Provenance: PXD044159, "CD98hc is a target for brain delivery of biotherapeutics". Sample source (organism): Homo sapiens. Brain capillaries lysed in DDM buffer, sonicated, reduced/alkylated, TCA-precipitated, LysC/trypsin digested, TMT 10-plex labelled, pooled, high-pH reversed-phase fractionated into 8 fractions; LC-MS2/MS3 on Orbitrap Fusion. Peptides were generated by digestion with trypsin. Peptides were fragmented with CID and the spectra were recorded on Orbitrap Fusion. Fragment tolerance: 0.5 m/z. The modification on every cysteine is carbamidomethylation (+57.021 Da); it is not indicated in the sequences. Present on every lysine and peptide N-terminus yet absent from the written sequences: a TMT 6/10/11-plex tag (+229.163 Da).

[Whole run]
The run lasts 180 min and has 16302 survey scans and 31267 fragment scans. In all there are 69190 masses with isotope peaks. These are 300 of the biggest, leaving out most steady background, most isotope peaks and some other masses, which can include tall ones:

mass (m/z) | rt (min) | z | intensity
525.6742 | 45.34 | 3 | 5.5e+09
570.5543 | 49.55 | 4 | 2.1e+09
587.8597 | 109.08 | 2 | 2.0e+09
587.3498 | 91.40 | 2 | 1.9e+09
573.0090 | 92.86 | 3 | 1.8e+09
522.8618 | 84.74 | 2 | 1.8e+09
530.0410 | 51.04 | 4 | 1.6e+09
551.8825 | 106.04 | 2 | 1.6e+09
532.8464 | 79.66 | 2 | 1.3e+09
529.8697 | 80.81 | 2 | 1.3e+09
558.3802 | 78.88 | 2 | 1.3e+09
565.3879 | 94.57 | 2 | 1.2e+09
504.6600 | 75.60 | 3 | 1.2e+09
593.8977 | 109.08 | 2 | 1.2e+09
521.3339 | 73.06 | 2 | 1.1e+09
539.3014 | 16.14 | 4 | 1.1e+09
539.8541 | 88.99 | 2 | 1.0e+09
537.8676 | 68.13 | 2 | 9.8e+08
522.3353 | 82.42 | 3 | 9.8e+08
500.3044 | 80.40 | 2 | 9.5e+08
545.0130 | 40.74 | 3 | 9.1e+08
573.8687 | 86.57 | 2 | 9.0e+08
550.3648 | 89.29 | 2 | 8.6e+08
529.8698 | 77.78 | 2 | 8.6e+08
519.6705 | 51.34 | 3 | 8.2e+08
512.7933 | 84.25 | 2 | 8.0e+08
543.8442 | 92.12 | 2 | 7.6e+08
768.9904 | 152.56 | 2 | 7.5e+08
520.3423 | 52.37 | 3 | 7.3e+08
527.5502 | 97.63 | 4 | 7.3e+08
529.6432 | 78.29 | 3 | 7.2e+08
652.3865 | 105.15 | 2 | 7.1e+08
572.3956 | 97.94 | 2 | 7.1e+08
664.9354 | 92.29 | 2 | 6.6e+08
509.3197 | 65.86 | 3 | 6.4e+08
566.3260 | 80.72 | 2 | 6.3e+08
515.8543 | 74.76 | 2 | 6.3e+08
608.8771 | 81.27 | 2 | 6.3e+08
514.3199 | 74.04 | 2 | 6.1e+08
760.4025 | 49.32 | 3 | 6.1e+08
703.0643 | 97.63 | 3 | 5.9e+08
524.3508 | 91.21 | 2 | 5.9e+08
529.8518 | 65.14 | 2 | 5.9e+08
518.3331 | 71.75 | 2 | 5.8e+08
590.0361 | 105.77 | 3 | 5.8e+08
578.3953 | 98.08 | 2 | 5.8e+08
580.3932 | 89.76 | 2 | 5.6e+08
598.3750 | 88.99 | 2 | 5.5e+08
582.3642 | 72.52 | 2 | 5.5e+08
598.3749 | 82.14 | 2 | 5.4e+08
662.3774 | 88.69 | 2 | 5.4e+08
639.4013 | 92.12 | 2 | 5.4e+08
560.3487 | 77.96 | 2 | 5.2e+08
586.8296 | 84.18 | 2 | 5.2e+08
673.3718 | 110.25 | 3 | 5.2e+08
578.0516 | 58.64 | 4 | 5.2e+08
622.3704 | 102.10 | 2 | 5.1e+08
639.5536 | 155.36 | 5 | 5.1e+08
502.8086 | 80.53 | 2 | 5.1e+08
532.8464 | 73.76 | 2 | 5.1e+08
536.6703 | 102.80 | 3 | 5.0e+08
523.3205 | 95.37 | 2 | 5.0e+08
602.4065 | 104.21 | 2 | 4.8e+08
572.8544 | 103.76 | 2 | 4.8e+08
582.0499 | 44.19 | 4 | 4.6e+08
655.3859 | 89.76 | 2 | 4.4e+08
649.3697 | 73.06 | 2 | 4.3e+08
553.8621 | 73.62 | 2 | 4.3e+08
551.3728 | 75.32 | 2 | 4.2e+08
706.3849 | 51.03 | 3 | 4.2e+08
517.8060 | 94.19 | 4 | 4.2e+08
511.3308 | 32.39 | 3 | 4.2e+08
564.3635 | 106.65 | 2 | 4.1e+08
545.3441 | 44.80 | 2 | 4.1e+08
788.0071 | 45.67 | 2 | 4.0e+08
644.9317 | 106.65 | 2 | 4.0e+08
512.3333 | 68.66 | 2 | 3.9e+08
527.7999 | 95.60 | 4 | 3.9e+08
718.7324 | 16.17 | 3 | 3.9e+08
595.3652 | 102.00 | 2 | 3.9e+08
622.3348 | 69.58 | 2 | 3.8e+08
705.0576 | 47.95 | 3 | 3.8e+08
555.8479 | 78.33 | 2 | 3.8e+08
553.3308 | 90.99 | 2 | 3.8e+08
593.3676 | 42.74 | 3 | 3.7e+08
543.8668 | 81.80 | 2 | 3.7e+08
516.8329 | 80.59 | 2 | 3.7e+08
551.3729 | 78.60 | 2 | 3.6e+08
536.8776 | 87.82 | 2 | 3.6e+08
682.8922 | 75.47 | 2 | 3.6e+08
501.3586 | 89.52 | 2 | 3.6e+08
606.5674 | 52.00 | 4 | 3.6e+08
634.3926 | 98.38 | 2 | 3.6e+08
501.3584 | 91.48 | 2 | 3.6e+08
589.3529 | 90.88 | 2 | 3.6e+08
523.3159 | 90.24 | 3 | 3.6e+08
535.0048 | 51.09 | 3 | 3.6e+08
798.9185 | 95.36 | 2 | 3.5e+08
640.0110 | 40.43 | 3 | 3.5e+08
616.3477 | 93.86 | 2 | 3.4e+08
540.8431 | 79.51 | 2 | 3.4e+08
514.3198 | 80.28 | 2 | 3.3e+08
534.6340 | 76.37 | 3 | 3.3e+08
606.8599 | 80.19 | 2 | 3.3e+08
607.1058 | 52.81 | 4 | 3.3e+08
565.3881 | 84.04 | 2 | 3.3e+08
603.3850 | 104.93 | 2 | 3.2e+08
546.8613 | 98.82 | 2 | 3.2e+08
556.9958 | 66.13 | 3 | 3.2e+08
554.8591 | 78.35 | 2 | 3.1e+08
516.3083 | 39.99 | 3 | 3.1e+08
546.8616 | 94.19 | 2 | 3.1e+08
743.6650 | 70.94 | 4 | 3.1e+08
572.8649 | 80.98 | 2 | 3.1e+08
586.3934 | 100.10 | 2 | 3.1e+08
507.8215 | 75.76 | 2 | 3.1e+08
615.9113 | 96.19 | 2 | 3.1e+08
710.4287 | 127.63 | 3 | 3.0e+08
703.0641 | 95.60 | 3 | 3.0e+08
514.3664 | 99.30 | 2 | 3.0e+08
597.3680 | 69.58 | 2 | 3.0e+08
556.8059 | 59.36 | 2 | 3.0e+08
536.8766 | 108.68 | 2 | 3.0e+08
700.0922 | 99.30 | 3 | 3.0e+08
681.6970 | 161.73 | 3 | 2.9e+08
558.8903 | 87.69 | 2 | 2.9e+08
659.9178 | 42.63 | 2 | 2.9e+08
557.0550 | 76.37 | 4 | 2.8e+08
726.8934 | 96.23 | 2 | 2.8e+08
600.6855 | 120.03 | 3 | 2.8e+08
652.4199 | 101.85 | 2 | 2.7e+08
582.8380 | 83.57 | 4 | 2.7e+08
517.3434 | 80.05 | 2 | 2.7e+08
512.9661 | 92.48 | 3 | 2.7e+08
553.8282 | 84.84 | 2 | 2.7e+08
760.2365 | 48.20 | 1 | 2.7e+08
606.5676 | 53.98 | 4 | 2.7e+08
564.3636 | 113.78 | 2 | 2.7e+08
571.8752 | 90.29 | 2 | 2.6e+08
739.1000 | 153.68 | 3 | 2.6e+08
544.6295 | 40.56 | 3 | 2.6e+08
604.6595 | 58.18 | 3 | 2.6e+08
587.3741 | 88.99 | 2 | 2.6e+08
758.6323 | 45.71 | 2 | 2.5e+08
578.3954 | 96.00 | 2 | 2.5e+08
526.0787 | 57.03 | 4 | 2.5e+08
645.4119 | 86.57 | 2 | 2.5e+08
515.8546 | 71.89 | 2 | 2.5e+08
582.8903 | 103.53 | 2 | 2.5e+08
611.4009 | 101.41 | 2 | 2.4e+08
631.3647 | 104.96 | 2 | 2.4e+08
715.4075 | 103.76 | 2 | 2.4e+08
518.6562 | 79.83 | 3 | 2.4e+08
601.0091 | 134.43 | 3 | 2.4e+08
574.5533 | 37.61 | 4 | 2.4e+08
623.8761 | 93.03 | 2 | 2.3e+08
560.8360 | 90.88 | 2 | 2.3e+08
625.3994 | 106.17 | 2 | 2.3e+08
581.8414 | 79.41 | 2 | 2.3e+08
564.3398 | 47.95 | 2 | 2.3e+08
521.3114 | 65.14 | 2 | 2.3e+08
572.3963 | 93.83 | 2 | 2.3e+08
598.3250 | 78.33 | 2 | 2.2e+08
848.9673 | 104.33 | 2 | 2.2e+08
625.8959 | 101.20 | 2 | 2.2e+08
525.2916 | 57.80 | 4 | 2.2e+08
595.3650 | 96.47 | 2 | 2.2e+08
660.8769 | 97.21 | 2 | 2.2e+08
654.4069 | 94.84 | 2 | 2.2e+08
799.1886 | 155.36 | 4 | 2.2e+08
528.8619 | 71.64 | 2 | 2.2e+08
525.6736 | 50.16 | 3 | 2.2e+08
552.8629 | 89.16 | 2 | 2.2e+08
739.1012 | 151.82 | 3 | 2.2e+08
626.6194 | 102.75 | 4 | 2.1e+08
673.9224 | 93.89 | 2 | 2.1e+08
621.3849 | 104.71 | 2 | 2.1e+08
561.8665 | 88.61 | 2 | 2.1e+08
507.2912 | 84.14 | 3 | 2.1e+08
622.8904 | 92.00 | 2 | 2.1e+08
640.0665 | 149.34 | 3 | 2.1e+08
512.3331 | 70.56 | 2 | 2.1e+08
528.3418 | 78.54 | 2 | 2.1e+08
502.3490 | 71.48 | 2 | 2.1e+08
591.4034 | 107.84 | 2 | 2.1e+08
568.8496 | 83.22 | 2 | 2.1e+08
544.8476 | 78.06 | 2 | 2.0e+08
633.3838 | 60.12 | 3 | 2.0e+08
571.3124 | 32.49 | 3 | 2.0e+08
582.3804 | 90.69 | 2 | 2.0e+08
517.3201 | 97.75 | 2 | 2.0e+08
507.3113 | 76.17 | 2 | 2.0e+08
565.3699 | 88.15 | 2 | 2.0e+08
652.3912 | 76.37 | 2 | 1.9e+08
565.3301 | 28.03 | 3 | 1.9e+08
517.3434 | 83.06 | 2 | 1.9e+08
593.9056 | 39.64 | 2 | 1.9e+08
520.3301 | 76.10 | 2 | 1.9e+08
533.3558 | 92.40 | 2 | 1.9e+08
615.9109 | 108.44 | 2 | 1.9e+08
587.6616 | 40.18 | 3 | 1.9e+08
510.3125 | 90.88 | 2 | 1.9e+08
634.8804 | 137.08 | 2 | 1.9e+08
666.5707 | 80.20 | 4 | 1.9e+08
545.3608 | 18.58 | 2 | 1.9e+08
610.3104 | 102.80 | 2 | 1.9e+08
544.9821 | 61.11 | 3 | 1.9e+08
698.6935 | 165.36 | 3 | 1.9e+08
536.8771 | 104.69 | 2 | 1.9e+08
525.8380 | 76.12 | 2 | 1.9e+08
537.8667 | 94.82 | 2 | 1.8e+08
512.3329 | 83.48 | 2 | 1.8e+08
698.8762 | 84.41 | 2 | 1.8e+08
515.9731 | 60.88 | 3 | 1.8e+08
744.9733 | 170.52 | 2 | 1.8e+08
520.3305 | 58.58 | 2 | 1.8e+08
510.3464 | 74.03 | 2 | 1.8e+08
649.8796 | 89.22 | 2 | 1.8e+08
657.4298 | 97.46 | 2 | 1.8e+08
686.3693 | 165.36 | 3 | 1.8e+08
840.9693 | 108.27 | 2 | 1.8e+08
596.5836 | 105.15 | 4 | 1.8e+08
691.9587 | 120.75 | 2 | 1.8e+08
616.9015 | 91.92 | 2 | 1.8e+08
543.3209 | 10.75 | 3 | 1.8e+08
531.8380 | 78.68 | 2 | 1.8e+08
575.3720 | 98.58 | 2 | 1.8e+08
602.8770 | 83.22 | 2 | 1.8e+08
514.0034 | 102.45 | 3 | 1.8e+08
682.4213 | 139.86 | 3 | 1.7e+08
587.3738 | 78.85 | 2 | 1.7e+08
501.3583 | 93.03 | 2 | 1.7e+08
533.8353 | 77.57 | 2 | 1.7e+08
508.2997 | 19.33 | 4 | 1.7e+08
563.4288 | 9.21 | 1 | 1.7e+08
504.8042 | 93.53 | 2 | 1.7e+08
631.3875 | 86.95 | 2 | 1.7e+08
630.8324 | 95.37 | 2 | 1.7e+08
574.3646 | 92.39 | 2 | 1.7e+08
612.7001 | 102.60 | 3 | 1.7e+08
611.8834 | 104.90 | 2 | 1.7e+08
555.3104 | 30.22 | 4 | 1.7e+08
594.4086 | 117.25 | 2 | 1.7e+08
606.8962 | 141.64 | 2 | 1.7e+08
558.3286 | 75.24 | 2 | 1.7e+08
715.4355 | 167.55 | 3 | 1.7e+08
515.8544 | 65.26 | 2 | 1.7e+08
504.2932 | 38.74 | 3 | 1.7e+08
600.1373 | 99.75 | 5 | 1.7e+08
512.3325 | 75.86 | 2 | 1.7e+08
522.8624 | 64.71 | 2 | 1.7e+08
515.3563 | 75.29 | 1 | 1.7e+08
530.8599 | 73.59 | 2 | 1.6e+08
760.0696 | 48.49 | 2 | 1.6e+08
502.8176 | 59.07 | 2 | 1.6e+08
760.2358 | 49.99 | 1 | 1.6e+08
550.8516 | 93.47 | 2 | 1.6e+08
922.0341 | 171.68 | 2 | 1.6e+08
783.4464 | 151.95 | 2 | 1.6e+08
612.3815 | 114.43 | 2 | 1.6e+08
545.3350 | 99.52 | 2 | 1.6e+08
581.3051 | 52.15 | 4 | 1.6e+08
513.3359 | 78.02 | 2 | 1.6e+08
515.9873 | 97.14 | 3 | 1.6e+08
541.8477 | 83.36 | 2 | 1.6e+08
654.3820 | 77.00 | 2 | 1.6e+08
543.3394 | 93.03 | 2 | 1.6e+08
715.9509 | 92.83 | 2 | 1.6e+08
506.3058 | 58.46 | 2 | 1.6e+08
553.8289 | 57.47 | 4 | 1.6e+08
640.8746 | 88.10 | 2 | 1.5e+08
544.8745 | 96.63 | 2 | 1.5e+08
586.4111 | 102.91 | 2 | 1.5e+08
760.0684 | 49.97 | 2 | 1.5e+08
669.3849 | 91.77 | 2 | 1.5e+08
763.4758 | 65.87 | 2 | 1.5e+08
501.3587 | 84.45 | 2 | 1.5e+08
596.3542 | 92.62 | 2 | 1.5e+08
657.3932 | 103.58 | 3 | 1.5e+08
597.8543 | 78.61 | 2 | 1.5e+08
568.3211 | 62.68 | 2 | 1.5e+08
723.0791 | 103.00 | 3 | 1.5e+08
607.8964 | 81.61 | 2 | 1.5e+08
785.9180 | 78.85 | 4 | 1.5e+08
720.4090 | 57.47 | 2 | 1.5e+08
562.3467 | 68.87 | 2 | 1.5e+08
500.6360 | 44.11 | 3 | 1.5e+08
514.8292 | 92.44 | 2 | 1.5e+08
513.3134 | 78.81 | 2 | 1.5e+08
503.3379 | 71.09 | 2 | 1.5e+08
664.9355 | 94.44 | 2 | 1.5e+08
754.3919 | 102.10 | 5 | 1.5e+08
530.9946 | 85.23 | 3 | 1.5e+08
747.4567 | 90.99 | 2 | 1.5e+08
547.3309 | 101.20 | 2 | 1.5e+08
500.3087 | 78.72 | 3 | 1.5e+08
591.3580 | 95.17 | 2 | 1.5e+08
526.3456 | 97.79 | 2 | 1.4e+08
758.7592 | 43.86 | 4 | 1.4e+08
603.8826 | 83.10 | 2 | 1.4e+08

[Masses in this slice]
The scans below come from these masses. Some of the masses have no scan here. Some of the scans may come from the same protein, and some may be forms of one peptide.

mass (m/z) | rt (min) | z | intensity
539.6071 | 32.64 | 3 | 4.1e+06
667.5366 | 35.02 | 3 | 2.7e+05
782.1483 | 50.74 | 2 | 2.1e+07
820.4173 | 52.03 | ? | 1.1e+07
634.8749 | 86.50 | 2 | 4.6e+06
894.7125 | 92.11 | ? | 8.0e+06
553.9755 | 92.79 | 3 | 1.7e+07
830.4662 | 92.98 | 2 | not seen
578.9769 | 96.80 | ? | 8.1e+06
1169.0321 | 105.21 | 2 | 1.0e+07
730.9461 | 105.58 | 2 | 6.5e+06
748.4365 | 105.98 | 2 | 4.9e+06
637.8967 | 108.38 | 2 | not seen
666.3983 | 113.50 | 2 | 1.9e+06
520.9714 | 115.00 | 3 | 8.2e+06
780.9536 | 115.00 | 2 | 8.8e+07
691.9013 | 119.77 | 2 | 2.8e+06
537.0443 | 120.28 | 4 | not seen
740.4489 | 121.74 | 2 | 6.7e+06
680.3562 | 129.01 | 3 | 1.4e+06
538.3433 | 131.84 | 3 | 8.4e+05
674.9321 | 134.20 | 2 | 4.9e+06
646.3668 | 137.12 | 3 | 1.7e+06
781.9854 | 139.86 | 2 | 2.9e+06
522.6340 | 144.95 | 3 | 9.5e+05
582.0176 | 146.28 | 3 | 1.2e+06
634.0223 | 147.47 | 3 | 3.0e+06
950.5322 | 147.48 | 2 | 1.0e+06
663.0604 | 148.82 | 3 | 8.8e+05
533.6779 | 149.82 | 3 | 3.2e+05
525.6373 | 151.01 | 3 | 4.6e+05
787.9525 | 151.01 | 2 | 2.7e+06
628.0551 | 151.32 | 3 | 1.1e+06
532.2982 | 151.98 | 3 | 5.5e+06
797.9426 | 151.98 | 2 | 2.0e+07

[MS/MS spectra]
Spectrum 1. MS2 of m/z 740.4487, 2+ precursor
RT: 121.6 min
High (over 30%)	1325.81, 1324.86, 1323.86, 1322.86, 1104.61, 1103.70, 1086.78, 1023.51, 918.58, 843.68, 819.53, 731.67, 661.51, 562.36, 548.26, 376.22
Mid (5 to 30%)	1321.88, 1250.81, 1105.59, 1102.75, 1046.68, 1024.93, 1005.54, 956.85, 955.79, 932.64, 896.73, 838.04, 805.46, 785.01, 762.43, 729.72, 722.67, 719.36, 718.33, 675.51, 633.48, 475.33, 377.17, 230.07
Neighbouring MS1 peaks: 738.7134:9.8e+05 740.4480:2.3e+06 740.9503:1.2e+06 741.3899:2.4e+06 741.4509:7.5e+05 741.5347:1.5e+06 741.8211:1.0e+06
Peak annotations: 376.22 [y1 +K], 475.33 [y2 +V], 562.36 [y3 +S], 675.51 [y4 +L], 762.43 [y5 +S], 819.53 [y6 +G], 932.64 [y7 +I], 1046.68 [y8 +N], 1103.70 [y9 +G], 548.26 [b3 +FGN], 661.51 [b4 +I], 718.33 [b5 +G], 805.46 [b6 +S], 918.58 [b7 +L], 1005.54 [b8 +S], 633.48 [a4], 731.67 [precursor-H2O²⁺], 719.36 [b5 iso1]
What it could be:
  FGNIGSLSVK (prob. 99%)

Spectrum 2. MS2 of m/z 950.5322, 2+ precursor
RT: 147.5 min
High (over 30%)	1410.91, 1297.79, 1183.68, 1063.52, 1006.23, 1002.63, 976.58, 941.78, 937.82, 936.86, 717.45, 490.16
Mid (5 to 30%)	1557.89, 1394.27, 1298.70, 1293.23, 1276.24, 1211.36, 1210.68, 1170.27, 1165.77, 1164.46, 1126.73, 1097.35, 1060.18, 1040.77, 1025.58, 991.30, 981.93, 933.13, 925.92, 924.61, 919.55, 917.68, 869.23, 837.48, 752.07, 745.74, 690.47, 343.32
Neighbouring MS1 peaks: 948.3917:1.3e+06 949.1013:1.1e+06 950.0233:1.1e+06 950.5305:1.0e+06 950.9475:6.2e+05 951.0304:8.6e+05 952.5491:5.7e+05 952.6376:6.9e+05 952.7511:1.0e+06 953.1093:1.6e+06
Peak annotations: 717.45 [y4], 919.55 [y6 +SD], 976.58 [y7 +G], 1063.52 [y8 +S], 1210.68 [y9 +F], 1297.79 [y10 +S], 1410.91 [y11 +L], 1557.89 [y12 +F], 343.32 [b1 +L], 690.47 [b4 +FLS], 837.48 [b5 +F], 924.61 [b6 +S], 1183.68 [b9 +GSD], 1165.77 [b9-H2O], 490.16 [y2 or b2], 941.78 [precursor-H2O²⁺], 1298.70 [y10 iso1]
What it could be:
  LFLSFSGSDVQNK (prob. 99%)

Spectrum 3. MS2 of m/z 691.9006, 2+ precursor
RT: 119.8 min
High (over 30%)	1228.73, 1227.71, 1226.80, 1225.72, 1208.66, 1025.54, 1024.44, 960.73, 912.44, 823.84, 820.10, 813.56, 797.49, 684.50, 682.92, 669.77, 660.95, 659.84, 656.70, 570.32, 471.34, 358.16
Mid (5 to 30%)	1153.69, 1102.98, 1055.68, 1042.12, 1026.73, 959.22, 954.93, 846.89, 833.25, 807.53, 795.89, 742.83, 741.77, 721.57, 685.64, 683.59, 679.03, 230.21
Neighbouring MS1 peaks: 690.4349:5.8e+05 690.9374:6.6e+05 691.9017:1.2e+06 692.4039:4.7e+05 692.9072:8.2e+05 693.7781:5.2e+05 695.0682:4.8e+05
Peak annotations: 813.56 [y6], 912.44 [y7 +V], 1025.54 [y8 +L], 358.16 [b1 +Q], 471.34 [b2 +L], 570.32 [b3 +V], 684.50 [b4 +N], 797.49 [b5 +I], 1208.66 [b8 +YFT], 682.92 [precursor-H2O²⁺], 685.64 [b4 iso1], 1026.73 [y8 iso1]
What it could be:
  QLVNIYFTR (prob. 99%)

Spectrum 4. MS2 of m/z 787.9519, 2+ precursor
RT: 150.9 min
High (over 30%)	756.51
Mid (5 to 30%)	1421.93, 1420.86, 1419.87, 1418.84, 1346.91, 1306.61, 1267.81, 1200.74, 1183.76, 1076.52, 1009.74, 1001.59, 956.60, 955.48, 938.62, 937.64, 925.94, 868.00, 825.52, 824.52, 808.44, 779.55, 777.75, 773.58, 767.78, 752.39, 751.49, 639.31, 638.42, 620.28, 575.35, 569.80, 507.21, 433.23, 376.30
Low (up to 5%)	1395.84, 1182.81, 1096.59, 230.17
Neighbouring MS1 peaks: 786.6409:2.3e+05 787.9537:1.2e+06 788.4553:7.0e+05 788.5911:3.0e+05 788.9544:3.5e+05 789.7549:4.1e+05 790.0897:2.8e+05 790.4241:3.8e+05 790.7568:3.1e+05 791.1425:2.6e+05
Peak annotations: 376.30 [y1 +K], 507.21 [y2 +M], 824.52 [y5 +GFL], 937.64 [y6 +I], 1182.81 [y9 +SSA], 638.42 [b4], 751.49 [b5 +I], 808.44 [b6 +G], 955.48 [b7 +F], 620.28 [b4-H2O or y3], 938.62 [y6 iso1]
What it could be:
  YSSAIGFLMK (prob. 99%)

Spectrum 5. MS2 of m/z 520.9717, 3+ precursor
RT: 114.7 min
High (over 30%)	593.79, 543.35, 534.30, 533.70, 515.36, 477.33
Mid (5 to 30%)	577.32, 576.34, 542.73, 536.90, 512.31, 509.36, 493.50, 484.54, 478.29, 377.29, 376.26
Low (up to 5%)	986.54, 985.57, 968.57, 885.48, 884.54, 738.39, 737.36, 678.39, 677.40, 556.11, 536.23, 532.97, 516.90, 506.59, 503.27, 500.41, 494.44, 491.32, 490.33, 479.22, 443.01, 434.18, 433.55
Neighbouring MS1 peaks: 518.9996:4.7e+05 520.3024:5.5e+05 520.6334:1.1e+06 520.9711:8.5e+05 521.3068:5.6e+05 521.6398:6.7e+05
Peak annotations: 376.26 [y1 +K], 477.33 [y2 +T], 576.34 [y3 +V], 677.40 [y4 +T], 737.36 [b5], 884.54 [b6 +F], 985.57 [b7 +T], 493.50 [b7²⁺], 542.73 [b8²⁺ +V], 593.79 [b9²⁺ +T], 533.70 [b8-H2O²⁺], 515.36 [precursor-H2O³⁺], 377.29 [y1 iso1]
What it could be:
  ASFTTFTVTK (prob. 99%)

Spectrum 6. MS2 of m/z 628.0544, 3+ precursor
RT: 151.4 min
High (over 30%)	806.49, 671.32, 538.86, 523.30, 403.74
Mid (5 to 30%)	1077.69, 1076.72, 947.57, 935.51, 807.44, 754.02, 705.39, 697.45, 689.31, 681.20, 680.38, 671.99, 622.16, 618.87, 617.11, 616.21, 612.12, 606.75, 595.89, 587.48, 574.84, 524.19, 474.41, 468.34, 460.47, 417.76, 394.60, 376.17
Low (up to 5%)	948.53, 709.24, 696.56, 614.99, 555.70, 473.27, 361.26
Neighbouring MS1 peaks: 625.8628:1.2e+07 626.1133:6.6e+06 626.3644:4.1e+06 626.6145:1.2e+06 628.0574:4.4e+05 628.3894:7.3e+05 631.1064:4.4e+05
Peak annotations: 376.17 [y1 +K], 523.30 [y2 +F], 806.49 [y5 +PSV], 403.74 [y5²⁺], 935.51 [y6 +E], 468.34 [y6²⁺], 361.26 [b4²⁺], 417.76 [b5²⁺ +L], 947.57 [b6 +I], 474.41 [b6²⁺], 1076.72 [b7 +E], 538.86 [b7²⁺], 587.48 [b8²⁺ +P], 680.38 [b10²⁺ +SV], 754.02 [b11²⁺ +F], 671.32 [b10-H2O²⁺], 524.19 [y2 iso1], 807.44 [y5 iso1], 1077.69 [b7 iso1]
What it could be:
  HILQLIEPSVFK (prob. 99%)

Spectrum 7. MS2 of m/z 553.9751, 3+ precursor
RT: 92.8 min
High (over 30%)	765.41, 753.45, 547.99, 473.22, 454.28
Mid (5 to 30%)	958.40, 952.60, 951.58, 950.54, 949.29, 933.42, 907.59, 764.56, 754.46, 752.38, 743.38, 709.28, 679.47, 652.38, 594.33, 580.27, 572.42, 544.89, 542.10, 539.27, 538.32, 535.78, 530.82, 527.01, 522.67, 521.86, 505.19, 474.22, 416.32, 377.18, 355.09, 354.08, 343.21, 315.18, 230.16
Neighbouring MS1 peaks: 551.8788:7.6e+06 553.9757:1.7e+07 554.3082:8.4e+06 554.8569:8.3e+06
Peak annotations: 416.32 [y3 +LQR], 473.22 [y4 +G], 572.42 [y5 +V], 709.28 [y6 +H], 355.09 [y6²⁺], 907.59 [y8 +PT], 454.28 [y8²⁺], 377.18 [b1 +F], 652.38 [b3 +QF], 753.45 [b4 +T], 951.58 [b6 +PT], 544.89 [b7²⁺ +H], 594.33 [b8²⁺ +V], 679.47 [b10²⁺ +GL], 743.38 [b11²⁺ +Q], 933.42 [b6-H2O], 535.78 [b7-H2O²⁺], 505.19 [b2 or y9²⁺], 547.99 [precursor-H2O³⁺], 474.22 [y4 iso1], 754.46 [b4 iso1], 952.60 [b6 iso1]
What it could be:
  FQFTPTHVGLQR (prob. 99%)

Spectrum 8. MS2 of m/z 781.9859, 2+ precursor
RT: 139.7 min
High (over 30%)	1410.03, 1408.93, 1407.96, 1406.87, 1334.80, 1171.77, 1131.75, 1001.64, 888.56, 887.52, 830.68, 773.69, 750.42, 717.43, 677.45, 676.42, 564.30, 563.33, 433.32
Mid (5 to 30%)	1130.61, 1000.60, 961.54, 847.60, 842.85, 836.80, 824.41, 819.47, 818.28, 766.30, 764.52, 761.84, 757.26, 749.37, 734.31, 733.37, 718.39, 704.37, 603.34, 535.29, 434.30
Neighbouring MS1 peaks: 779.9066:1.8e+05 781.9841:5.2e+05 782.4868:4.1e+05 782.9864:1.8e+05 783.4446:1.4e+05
Peak annotations: 433.32 [y2 +GK], 603.34 [y4 +GI], 717.43 [y5 +N], 830.68 [y6 +L], 887.52 [y7 +G], 1000.60 [y8 +I], 563.33 [b3 +YGL], 676.42 [b4 +I], 733.37 [b5 +G], 1130.61 [b9], 535.29 [a3], 718.39 [y5 iso1]
What it could be:
  YGLIGLNGIGK (prob. 99%)

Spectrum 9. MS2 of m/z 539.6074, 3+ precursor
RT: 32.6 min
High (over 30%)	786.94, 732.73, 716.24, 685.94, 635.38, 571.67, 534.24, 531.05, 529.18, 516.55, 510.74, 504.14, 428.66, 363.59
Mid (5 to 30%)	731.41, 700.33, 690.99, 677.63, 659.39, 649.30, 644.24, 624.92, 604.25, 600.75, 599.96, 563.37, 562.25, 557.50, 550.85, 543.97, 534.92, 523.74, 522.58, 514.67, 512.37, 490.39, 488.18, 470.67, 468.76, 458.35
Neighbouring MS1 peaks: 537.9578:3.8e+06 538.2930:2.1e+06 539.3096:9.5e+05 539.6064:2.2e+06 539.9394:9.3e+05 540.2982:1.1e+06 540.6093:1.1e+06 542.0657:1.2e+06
Peak annotations: no ion series assigned
What it could be: unidentified

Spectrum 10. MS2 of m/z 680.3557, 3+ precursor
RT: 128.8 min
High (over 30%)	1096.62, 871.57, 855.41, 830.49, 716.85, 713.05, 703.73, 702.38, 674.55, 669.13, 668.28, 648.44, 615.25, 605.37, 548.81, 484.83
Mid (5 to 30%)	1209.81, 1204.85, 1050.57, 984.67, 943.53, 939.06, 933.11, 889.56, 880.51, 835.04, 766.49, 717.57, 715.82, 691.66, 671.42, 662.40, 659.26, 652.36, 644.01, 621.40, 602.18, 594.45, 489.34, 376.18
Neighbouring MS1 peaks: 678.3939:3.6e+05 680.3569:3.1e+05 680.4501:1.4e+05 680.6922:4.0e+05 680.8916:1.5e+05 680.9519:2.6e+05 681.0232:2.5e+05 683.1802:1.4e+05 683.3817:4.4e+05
Peak annotations: 615.25 [y6], 702.38 [y7 +S], 830.49 [y8 +Q], 943.53 [y9 +I], 621.40 [b3 +PYM], 855.41 [b5 +AY], 1096.62 [b7 +LQ], 1209.81 [b8 +I], 605.37 [b8²⁺], 669.13 [b9²⁺ +Q], 713.05 [b10²⁺ +S], 889.56 [b14²⁺], 933.11 [b15²⁺ +S], 766.49 [y14-H2O²⁺], 880.51 [b14-H2O²⁺]
What it could be:
  PYMAYLQIQSPAGQSR (prob. 90%)

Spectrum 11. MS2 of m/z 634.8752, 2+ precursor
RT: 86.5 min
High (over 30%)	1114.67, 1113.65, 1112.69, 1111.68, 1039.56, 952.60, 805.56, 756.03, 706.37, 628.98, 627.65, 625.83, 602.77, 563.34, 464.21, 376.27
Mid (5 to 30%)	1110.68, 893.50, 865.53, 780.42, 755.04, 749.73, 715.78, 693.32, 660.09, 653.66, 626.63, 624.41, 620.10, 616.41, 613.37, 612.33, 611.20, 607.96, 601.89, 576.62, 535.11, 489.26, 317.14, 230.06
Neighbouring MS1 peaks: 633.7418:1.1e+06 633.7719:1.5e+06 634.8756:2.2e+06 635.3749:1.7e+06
Peak annotations: 376.27 [y1 +K], 489.26 [y2 +I], 706.37 [y4 +GC], 805.56 [y5 +V], 952.60 [y6 +F], 317.14 [b1 +S], 464.21 [b2 +F], 563.34 [b3 +V], 780.42 [b5 +GC], 893.50 [b6 +I], 865.53 [a6], 625.83 [precursor-H2O²⁺]
What it could be:
  SFVGCIK (prob. 50%)
  SFVGCLK (prob. 50%)
The I/L forms fit the peaks equally well.

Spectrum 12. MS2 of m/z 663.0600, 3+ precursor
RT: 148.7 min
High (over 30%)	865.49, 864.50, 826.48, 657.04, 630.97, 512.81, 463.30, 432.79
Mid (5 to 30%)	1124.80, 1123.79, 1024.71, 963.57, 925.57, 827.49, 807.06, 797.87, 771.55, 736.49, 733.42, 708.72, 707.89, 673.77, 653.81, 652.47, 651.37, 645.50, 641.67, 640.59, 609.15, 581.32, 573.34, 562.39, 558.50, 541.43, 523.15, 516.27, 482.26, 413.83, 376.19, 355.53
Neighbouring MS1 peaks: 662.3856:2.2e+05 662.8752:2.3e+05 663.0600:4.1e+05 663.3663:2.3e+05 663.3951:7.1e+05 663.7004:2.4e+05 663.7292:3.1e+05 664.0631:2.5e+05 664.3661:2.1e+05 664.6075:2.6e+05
Peak annotations: 516.27 [y4], 573.34 [y5 +G], 864.50 [y8 +PGH], 432.79 [y8²⁺], 963.57 [y9 +V], 482.26 [y9²⁺], 581.32 [y11²⁺ +VV], 541.43 [b3 +VLV], 640.59 [b4 +V], 826.48 [b6 +AD], 413.83 [b6²⁺], 925.57 [b7 +V], 463.30 [b7²⁺], 1024.71 [b8 +V], 512.81 [b8²⁺], 1123.79 [b9 +V], 562.39 [b9²⁺], 707.89 [b12²⁺ +PGH], 736.49 [b13²⁺ +G], 657.04 [precursor-H2O³⁺], 827.49 [b6 iso1], 865.49 [y8 iso1], 1124.80 [b9 iso1]
What it could be:
  VLVVADVVVPGHGPPFR (prob. 99%)

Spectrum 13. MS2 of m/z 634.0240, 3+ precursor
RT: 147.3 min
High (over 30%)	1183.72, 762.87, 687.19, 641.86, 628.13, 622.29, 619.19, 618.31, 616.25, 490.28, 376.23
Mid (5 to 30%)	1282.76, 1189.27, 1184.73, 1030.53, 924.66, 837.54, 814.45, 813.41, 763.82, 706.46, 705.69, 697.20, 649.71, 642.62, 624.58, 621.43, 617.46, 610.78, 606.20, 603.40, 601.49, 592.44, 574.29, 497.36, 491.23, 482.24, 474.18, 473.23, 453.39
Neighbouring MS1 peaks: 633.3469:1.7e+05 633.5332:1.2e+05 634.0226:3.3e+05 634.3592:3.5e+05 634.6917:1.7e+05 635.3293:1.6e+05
Same neutral mass as scan 2, at another charge and at about the same time. Shared peaks include that scan's b5, b6 and b9.
Peak annotations: 376.23 [y1 +K], 618.31 [y3 +QN], 606.20 [y9²⁺], 649.71 [y10²⁺ +S], 603.40 [b3 +LFL], 837.54 [b5 +SF], 924.66 [b6 +S], 1183.72 [b9 +GSD], 592.44 [b9²⁺], 1282.76 [b10 +V], 641.86 [b10²⁺], 762.87 [b12²⁺ +QN], 814.45 [y5-H2O], 482.24 [b7-H2O²⁺], 473.23 [y2-NH3 or b2-NH3], 490.28 [y2 or b2], 705.69 [y11²⁺ or b11²⁺], 628.13 [precursor-H2O³⁺], 619.19 [y3 iso1], 1184.73 [b9 iso1]
What it could be:
  LFLSFSGSDVQNK (prob. 99%)

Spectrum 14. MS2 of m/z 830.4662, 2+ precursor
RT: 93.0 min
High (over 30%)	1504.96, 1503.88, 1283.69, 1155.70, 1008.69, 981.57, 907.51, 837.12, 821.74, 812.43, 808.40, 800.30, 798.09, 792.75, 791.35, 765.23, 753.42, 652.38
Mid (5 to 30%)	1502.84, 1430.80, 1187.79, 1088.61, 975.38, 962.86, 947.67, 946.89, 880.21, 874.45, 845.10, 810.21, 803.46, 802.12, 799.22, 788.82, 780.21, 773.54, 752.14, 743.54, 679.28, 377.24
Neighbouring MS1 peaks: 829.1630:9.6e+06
Same neutral mass as scan 7, at another charge and at about the same time. Recurring here: that scan's b1, b3, b4, b11²⁺ and y8.
Peak annotations: 907.51 [y8], 1008.69 [y9 +T], 1155.70 [y10 +F], 1283.69 [y11 +Q], 377.24 [b1 +F], 652.38 [b3 +QF], 753.42 [b4 +T], 1088.61 [b7 +PTH], 1187.79 [b8 +V], 743.54 [b11²⁺ +GLQ], 821.74 [precursor-H2O²⁺]
What it could be:
  FQFTPTHVGLQR (prob. 90%)

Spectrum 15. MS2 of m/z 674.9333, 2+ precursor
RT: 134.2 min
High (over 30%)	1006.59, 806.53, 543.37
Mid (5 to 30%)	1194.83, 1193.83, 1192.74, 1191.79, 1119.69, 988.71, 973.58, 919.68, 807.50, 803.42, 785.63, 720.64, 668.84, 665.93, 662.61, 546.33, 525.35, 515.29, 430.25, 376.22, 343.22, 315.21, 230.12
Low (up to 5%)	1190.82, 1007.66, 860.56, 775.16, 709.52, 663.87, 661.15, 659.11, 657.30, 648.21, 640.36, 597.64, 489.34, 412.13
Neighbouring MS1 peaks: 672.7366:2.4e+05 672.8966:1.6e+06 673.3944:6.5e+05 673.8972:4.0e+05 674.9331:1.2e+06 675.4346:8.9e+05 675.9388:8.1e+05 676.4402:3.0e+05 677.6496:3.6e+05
Peak annotations: 376.22 [y1 +K], 489.34 [y2 +L], 546.33 [y3 +G], 709.52 [y4 +Y], 806.53 [y5 +P], 919.68 [y6 +L], 1006.59 [y7 +S], 343.22 [b1 +L], 430.25 [b2 +S], 543.37 [b3 +L], 640.36 [b4 +P], 803.42 [b5 +Y], 860.56 [b6 +G], 973.58 [b7 +L], 988.71 [y7-H2O], 412.13 [b2-H2O], 525.35 [b3-H2O], 315.21 [a1], 515.29 [a3], 665.93 [precursor-H2O²⁺], 807.50 [y5 iso1], 1007.66 [y7 iso1]
What it could be:
  LSLPYGLK (prob. 99%)

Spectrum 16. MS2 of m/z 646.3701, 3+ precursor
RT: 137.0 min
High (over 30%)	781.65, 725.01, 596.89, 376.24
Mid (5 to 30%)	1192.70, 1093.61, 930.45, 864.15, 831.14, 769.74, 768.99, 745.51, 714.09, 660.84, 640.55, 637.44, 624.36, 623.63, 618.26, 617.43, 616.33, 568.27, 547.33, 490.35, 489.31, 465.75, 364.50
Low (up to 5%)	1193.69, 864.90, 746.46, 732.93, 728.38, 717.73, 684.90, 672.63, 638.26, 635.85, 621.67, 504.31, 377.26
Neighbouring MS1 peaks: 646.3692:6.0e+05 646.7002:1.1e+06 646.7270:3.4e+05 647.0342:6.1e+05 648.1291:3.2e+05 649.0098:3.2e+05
Peak annotations: 376.24 [y1 +K], 489.31 [y2 +L], 617.43 [y3 +Q], 745.51 [y4 +Q], 504.31 [y6²⁺ +YV], 930.45 [b7], 465.75 [b7²⁺], 1093.61 [b8 +Y], 547.33 [b8²⁺], 1192.70 [b9 +V], 596.89 [b9²⁺], 660.84 [b10²⁺ +Q], 725.01 [b11²⁺ +Q], 781.65 [b12²⁺ +L], 728.38 [y4-NH3], 640.55 [precursor-H2O³⁺], 377.26 [y1 iso1], 490.35 [y2 iso1], 618.26 [y3 iso1], 746.46 [y4 iso1], 1193.69 [b9 iso1]
What it could be:
  SPASTWAYVQQLK (prob. 90%)

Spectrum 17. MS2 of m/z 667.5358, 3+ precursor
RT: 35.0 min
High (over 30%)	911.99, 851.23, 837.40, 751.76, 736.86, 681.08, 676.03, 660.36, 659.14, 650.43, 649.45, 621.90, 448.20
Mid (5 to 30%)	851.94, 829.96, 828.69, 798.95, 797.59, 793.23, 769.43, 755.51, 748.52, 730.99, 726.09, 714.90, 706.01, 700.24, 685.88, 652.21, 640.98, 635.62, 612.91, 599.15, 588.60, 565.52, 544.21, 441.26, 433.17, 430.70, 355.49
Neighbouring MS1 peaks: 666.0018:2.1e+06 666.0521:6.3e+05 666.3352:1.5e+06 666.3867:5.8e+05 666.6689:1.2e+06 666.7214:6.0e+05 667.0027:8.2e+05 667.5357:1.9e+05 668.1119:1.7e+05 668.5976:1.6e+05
Peak annotations: no ion series assigned
What it could be: no reliable match

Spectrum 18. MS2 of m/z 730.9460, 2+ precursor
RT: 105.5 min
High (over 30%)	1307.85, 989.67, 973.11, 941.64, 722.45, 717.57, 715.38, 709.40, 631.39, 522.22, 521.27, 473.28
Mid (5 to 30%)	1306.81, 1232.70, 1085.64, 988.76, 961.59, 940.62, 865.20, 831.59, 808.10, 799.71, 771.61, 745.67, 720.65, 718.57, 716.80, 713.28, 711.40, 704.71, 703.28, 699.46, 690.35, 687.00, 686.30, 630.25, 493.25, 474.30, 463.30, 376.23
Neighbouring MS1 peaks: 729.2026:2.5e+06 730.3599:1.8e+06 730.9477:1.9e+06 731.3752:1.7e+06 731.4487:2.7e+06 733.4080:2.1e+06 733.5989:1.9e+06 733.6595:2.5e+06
Peak annotations: 376.23 [y1 +K], 473.28 [y2 +P], 631.39 [y4 +GT], 940.62 [y7 +PVL], 521.27 [b3 +FGS], 1085.64 [b9], 699.46 [b5-H2O], 493.25 [a3], 474.30 [y2 iso1]
What it could be:
  FGSPVLGTPK (prob. 95%)

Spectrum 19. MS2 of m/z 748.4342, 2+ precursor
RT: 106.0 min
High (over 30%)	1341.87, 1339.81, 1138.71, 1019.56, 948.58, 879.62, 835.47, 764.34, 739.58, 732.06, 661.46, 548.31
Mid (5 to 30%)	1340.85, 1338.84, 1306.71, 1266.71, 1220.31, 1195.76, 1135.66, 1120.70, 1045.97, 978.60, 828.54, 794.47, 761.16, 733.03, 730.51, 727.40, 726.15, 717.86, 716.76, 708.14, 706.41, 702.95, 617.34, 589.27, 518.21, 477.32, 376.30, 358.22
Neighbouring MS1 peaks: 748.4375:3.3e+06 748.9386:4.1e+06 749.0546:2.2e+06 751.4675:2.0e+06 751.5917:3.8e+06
Peak annotations: 376.30 [y1 +K], 477.32 [y2 +T], 548.31 [y3 +A], 661.46 [y4 +I], 879.62 [y6 +FA], 978.60 [y7 +V], 1138.71 [y8 +C], 358.22 [b1 +Q], 518.21 [b2 +C], 617.34 [b3 +V], 764.34 [b4 +F], 835.47 [b5 +A], 948.58 [b6 +I], 1019.56 [b7 +A], 1120.70 [b8 +T], 589.27 [a3], 739.58 [precursor-H2O²⁺]
What it could be:
  QCVFAIATK (prob. 99%)

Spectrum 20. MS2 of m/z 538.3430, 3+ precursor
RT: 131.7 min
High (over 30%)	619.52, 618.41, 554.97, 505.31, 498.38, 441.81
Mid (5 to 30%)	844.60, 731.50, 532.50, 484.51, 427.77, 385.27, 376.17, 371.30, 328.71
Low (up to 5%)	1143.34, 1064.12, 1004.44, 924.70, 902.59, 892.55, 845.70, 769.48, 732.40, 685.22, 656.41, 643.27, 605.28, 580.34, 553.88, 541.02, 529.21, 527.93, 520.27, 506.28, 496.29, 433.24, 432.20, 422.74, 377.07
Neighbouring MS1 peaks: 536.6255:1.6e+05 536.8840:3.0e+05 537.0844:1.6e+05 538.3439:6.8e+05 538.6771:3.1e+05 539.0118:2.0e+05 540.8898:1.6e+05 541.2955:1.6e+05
Peak annotations: 505.31 [y2 +EK], 618.41 [y3 +L], 731.50 [y4 +L], 844.60 [y5 +I], 656.41 [b4], 328.71 [b4²⁺], 769.48 [b5 +I], 385.27 [b5²⁺], 441.81 [b6²⁺ +I], 498.38 [b7²⁺ +L], 554.97 [b8²⁺ +L], 619.52 [b9²⁺ +E], 376.17 [y1 or b5-H2O²⁺], 532.50 [precursor-H2O³⁺], 506.28 [y2 iso1], 732.40 [y4 iso1], 845.70 [y5 iso1]
What it could be:
  AFHAIILLEK (prob. 98%)

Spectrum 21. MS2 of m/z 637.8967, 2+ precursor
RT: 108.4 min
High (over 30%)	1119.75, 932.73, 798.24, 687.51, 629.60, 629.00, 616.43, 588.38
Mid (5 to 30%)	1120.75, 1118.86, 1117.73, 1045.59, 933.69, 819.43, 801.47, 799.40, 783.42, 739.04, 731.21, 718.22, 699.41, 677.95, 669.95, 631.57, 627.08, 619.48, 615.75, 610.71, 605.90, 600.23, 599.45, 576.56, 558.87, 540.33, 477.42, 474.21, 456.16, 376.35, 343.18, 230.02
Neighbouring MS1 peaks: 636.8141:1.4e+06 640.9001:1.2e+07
Peak annotations: 376.35 [y1 +K], 477.42 [y2 +T], 687.51 [y4 +PL], 801.47 [y5 +N], 932.73 [y6 +M], 343.18 [b1 +L], 474.21 [b2 +M], 588.38 [b3 +N], 798.24 [b5 +PL], 456.16 [b2-H2O], 629.00 [precursor-H2O²⁺], 799.40 [b5 iso1], 933.69 [y6 iso1]
What it could be:
  LMNPLTK (prob. 95%)

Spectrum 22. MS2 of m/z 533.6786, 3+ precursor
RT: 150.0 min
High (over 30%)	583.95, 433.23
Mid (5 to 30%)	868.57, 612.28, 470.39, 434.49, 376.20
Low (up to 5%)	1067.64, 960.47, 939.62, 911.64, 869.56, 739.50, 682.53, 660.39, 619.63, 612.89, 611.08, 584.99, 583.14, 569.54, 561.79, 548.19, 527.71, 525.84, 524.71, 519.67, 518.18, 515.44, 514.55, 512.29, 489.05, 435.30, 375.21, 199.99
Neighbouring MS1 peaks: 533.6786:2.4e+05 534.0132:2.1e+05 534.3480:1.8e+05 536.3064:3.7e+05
Peak annotations: 376.20 [y1 +K], 433.23 [y2 +G], 660.39 [y4 +QV], 569.54 [b3 +ILL], 682.53 [b4 +L], 739.50 [b5 +G], 868.57 [b6 +E], 434.49 [b6²⁺], 939.62 [b7 +A], 470.39 [b7²⁺], 1067.64 [b8 +Q], 583.95 [b9²⁺ +V], 612.28 [b10²⁺ +G], 527.71 [precursor-H2O³⁺], 869.56 [b6 iso1]
What it could be:
  ILLLGEAQVGK (prob. 99%)

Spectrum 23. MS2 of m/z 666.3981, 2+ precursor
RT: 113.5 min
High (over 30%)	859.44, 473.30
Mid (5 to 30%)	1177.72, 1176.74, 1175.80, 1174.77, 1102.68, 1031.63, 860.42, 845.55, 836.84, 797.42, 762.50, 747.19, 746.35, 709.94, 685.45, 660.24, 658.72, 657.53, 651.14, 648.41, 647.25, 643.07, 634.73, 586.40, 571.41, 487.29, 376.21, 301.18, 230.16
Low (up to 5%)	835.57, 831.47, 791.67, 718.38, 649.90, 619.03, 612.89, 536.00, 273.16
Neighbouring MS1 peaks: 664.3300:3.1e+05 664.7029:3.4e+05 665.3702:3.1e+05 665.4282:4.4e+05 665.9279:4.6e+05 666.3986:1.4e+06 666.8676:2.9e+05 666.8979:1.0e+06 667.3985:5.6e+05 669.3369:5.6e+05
Peak annotations: 376.21 [y1 +K], 473.30 [y2 +P], 586.40 [y3 +I], 685.45 [y4 +V], 845.55 [y5 +C], 1031.63 [y6 +W], 301.18 [b1 +A], 487.29 [b2 +W], 647.25 [b3 +C], 746.35 [b4 +V], 859.44 [b5 +I], 273.16 [a1], 718.38 [a4], 831.47 [a5], 657.53 [precursor-H2O²⁺], 648.41 [b3 iso1], 747.19 [b4 iso1], 860.42 [b5 iso1]
What it could be:
  AWCVIPK (prob. 99%)

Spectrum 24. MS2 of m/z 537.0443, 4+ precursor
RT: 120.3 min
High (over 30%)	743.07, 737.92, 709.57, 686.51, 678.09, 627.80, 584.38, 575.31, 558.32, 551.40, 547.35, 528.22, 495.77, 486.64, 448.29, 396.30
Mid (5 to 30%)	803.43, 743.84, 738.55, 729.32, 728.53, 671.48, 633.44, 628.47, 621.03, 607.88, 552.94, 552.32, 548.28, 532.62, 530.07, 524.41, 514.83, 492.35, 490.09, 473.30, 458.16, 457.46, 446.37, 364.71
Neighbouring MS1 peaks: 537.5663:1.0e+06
Peak annotations: 584.38 [y3 +HAK], 627.80 [y8²⁺], 709.57 [y9²⁺ +Y], 737.92 [y10²⁺ +G], 558.32 [b3 +ISQ], 671.48 [b4 +L], 728.53 [b5 +G], 490.09 [b7²⁺ +YS], 532.62 [precursor-H2O⁴⁺]
What it could be:
  ISQLGYSCFYIHAK (prob. 90%)

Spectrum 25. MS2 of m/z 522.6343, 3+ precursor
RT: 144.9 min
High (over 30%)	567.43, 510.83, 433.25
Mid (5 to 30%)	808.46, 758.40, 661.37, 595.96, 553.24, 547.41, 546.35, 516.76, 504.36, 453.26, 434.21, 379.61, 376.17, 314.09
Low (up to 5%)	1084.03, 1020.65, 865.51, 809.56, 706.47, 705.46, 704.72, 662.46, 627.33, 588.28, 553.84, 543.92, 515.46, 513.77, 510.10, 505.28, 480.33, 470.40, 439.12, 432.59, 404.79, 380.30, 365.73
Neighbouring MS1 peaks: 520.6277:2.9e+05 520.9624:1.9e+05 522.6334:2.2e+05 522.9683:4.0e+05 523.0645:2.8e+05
Peak annotations: 376.17 [y1 +K], 433.25 [y2 +G], 546.35 [y3 +L], 661.37 [y4 +D], 808.46 [y5 +F], 404.79 [y5²⁺], 470.40 [y6²⁺ +M], 543.92 [y7²⁺ +F], 480.33 [b2 +LH], 627.33 [b3 +F], 314.09 [b3²⁺], 758.40 [b4 +M], 379.61 [b4²⁺], 453.26 [b5²⁺ +F], 510.83 [b6²⁺ +D], 567.43 [b7²⁺ +L], 595.96 [b8²⁺ +G], 516.76 [precursor-H2O³⁺], 434.21 [y2 iso1], 547.41 [y3 iso1], 662.46 [y4 iso1], 809.56 [y5 iso1]
What it could be:
  LHFMFDLGK (prob. 99%)

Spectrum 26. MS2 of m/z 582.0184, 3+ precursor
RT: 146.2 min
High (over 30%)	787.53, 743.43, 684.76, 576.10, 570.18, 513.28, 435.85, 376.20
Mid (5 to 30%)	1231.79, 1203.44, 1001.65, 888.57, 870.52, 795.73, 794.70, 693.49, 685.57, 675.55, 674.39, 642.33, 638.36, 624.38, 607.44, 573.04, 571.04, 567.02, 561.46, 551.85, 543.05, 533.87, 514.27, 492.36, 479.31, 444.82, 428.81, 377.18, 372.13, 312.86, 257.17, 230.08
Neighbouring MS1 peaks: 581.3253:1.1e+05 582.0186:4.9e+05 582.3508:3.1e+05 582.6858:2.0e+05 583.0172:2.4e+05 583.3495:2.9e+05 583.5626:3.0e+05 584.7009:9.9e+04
Peak annotations: 376.20 [y1 +K], 513.28 [y2 +H], 257.17 [y2²⁺], 642.33 [y3 +E], 743.43 [y4 +T], 372.13 [y4²⁺], 428.81 [y5²⁺ +L], 479.31 [y6²⁺ +T], 674.39 [b4], 787.53 [b5 +L], 888.57 [b6 +T], 444.82 [b6²⁺], 1001.65 [b7 +L], 551.85 [b8²⁺ +T], 1231.79 [b9 +E], 624.38 [y3-H2O], 870.52 [b6-H2O], 435.85 [b6-H2O²⁺], 492.36 [b7-H2O²⁺], 543.05 [b8-H2O²⁺], 607.44 [b9-H2O²⁺], 684.76 [b10²⁺ or y10²⁺], 576.10 [precursor-H2O³⁺], 514.27 [y2 iso1]
What it could be:
  FPSLLTLTEHK (prob. 99%)

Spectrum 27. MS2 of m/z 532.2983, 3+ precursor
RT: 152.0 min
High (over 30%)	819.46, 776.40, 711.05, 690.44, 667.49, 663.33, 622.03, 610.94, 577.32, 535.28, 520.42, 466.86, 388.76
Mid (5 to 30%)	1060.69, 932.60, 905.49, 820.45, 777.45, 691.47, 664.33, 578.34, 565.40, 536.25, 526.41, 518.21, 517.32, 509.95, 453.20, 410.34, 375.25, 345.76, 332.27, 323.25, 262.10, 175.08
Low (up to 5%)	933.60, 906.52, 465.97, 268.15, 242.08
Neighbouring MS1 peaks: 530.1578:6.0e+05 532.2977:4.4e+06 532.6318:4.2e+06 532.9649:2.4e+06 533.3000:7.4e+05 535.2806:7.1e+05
Peak annotations: 175.08 [y1 +R], 262.10 [y2 +S], 375.25 [y3 +I], 535.28 [y4 +C], 268.15 [y4²⁺], 663.33 [y5 +Q], 332.27 [y5²⁺], 776.40 [y6 +I], 388.76 [y6²⁺], 905.49 [y7 +E], 453.20 [y7²⁺], 509.95 [y8²⁺ +I], 577.32 [b3 +SFL], 690.44 [b4 +I], 345.76 [b4²⁺], 819.46 [b5 +E], 410.34 [b5²⁺], 932.60 [b6 +I], 466.86 [b6²⁺], 1060.69 [b7 +Q], 610.94 [b8²⁺ +C], 667.49 [b9²⁺ +I], 711.05 [b10²⁺ +S], 517.32 [y4-H2O], 323.25 [y5-H2O²⁺], 526.41 [precursor-H2O³⁺], 536.25 [y4 iso1], 578.34 [b3 iso1], 664.33 [y5 iso1], 691.47 [b4 iso1], 777.45 [y6 iso1], 820.45 [b5 iso1], 906.52 [y7 iso1], 933.60 [b6 iso1]
What it could be:
  SFLIEIQCISR (prob. 99%)

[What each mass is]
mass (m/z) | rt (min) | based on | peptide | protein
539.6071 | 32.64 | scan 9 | not assigned | -
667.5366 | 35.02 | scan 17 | not assigned | -
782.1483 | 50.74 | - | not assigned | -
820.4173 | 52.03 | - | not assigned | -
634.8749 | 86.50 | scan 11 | SFVGCIK (I or L uncertain) | LAMA1 (or a close relative)
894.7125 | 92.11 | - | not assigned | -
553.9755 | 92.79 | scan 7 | FQFTPTHVGLQR | EPB42
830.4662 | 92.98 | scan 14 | FQFTPTHVGLQR | EPB42
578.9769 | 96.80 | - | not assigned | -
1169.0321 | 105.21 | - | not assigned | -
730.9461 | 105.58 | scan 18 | FGSPVLGTPK | ZNF521
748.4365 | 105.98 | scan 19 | QCVFAIATK | PHF1
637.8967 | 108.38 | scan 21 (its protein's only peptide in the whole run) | LMNPLTK | SLC17A7 (rests on one peptide)
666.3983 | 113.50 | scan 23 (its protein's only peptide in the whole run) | AWCVIPK | FGD4 (rests on one peptide)
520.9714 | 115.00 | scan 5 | ASFTTFTVTK | CAV1
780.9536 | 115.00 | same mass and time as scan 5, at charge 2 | ASFTTFTVTK | CAV1
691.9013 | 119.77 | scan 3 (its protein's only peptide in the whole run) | QLVNIYFTR | HACE1 (rests on one peptide)
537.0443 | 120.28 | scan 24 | ISQLGYSCFYIHAK | DDX6
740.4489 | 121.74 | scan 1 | FGNIGSLSVK | LAMA1
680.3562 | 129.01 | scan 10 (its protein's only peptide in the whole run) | PYMAYLQIQSPAGQSR | CTSG (rests on one peptide)
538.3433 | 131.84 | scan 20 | AFHAIILLEK | ZNF521 (or a close relative)
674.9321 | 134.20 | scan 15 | LSLPYGLK | PHF1
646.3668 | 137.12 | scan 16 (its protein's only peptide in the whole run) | SPASTWAYVQQLK | RAPGEF3 (rests on one peptide)
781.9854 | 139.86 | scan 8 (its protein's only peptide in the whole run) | YGLIGLNGIGK | ABCF2 (rests on one peptide)
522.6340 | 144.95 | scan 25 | LHFMFDLGK | LAMA1
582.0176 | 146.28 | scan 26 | FPSLLTLTEHK | ZNF521 (or a close relative)
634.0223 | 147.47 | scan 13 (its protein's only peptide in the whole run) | LFLSFSGSDVQNK | SNX8 (rests on one peptide)
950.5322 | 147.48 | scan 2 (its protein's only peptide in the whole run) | LFLSFSGSDVQNK | SNX8 (rests on one peptide)
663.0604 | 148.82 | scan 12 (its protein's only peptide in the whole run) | VLVVADVVVPGHGPPFR | MBLAC1 (rests on one peptide)
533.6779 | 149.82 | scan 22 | ILLLGEAQVGK | RHOT2
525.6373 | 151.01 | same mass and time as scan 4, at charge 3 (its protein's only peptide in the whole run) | YSSAIGFLMK | CEMIP2 (rests on one peptide)
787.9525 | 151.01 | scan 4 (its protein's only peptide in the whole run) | YSSAIGFLMK | CEMIP2 (rests on one peptide)
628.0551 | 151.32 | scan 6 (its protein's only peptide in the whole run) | HILQLIEPSVFK | RYR2 (rests on one peptide)
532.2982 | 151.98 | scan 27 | SFLIEIQCISR | CAV1
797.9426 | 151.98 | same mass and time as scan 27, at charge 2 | SFLIEIQCISR | CAV1

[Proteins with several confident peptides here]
- Scans 1, 11 and 25: 3 peptides of Laminin subunit alpha-1 (LAMA1, P25391). These scans cover residues 2209-2218, 2453-2459 and 2773-2781 of its 3075 residues. 1 of the peptides could also come from a close relative.
- Scans 5 and 27: 2 peptides of Caveolin-1 (CAV1, Q03135). These scans cover residues 87-96 and 136-146 of its 178 residues.
- Scans 15 and 19: 2 peptides of PHD finger protein 1 (PHF1, O43189). These scans cover residues 138-146 and 165-172 of its 567 residues.
- Scans 18, 20 and 26: 3 peptides of Zinc finger protein 521 (ZNF521, Q96K83). These scans cover residues 544-553, 817-826 and 968-978 of its 1311 residues. 2 of the peptides could also come from a close relative.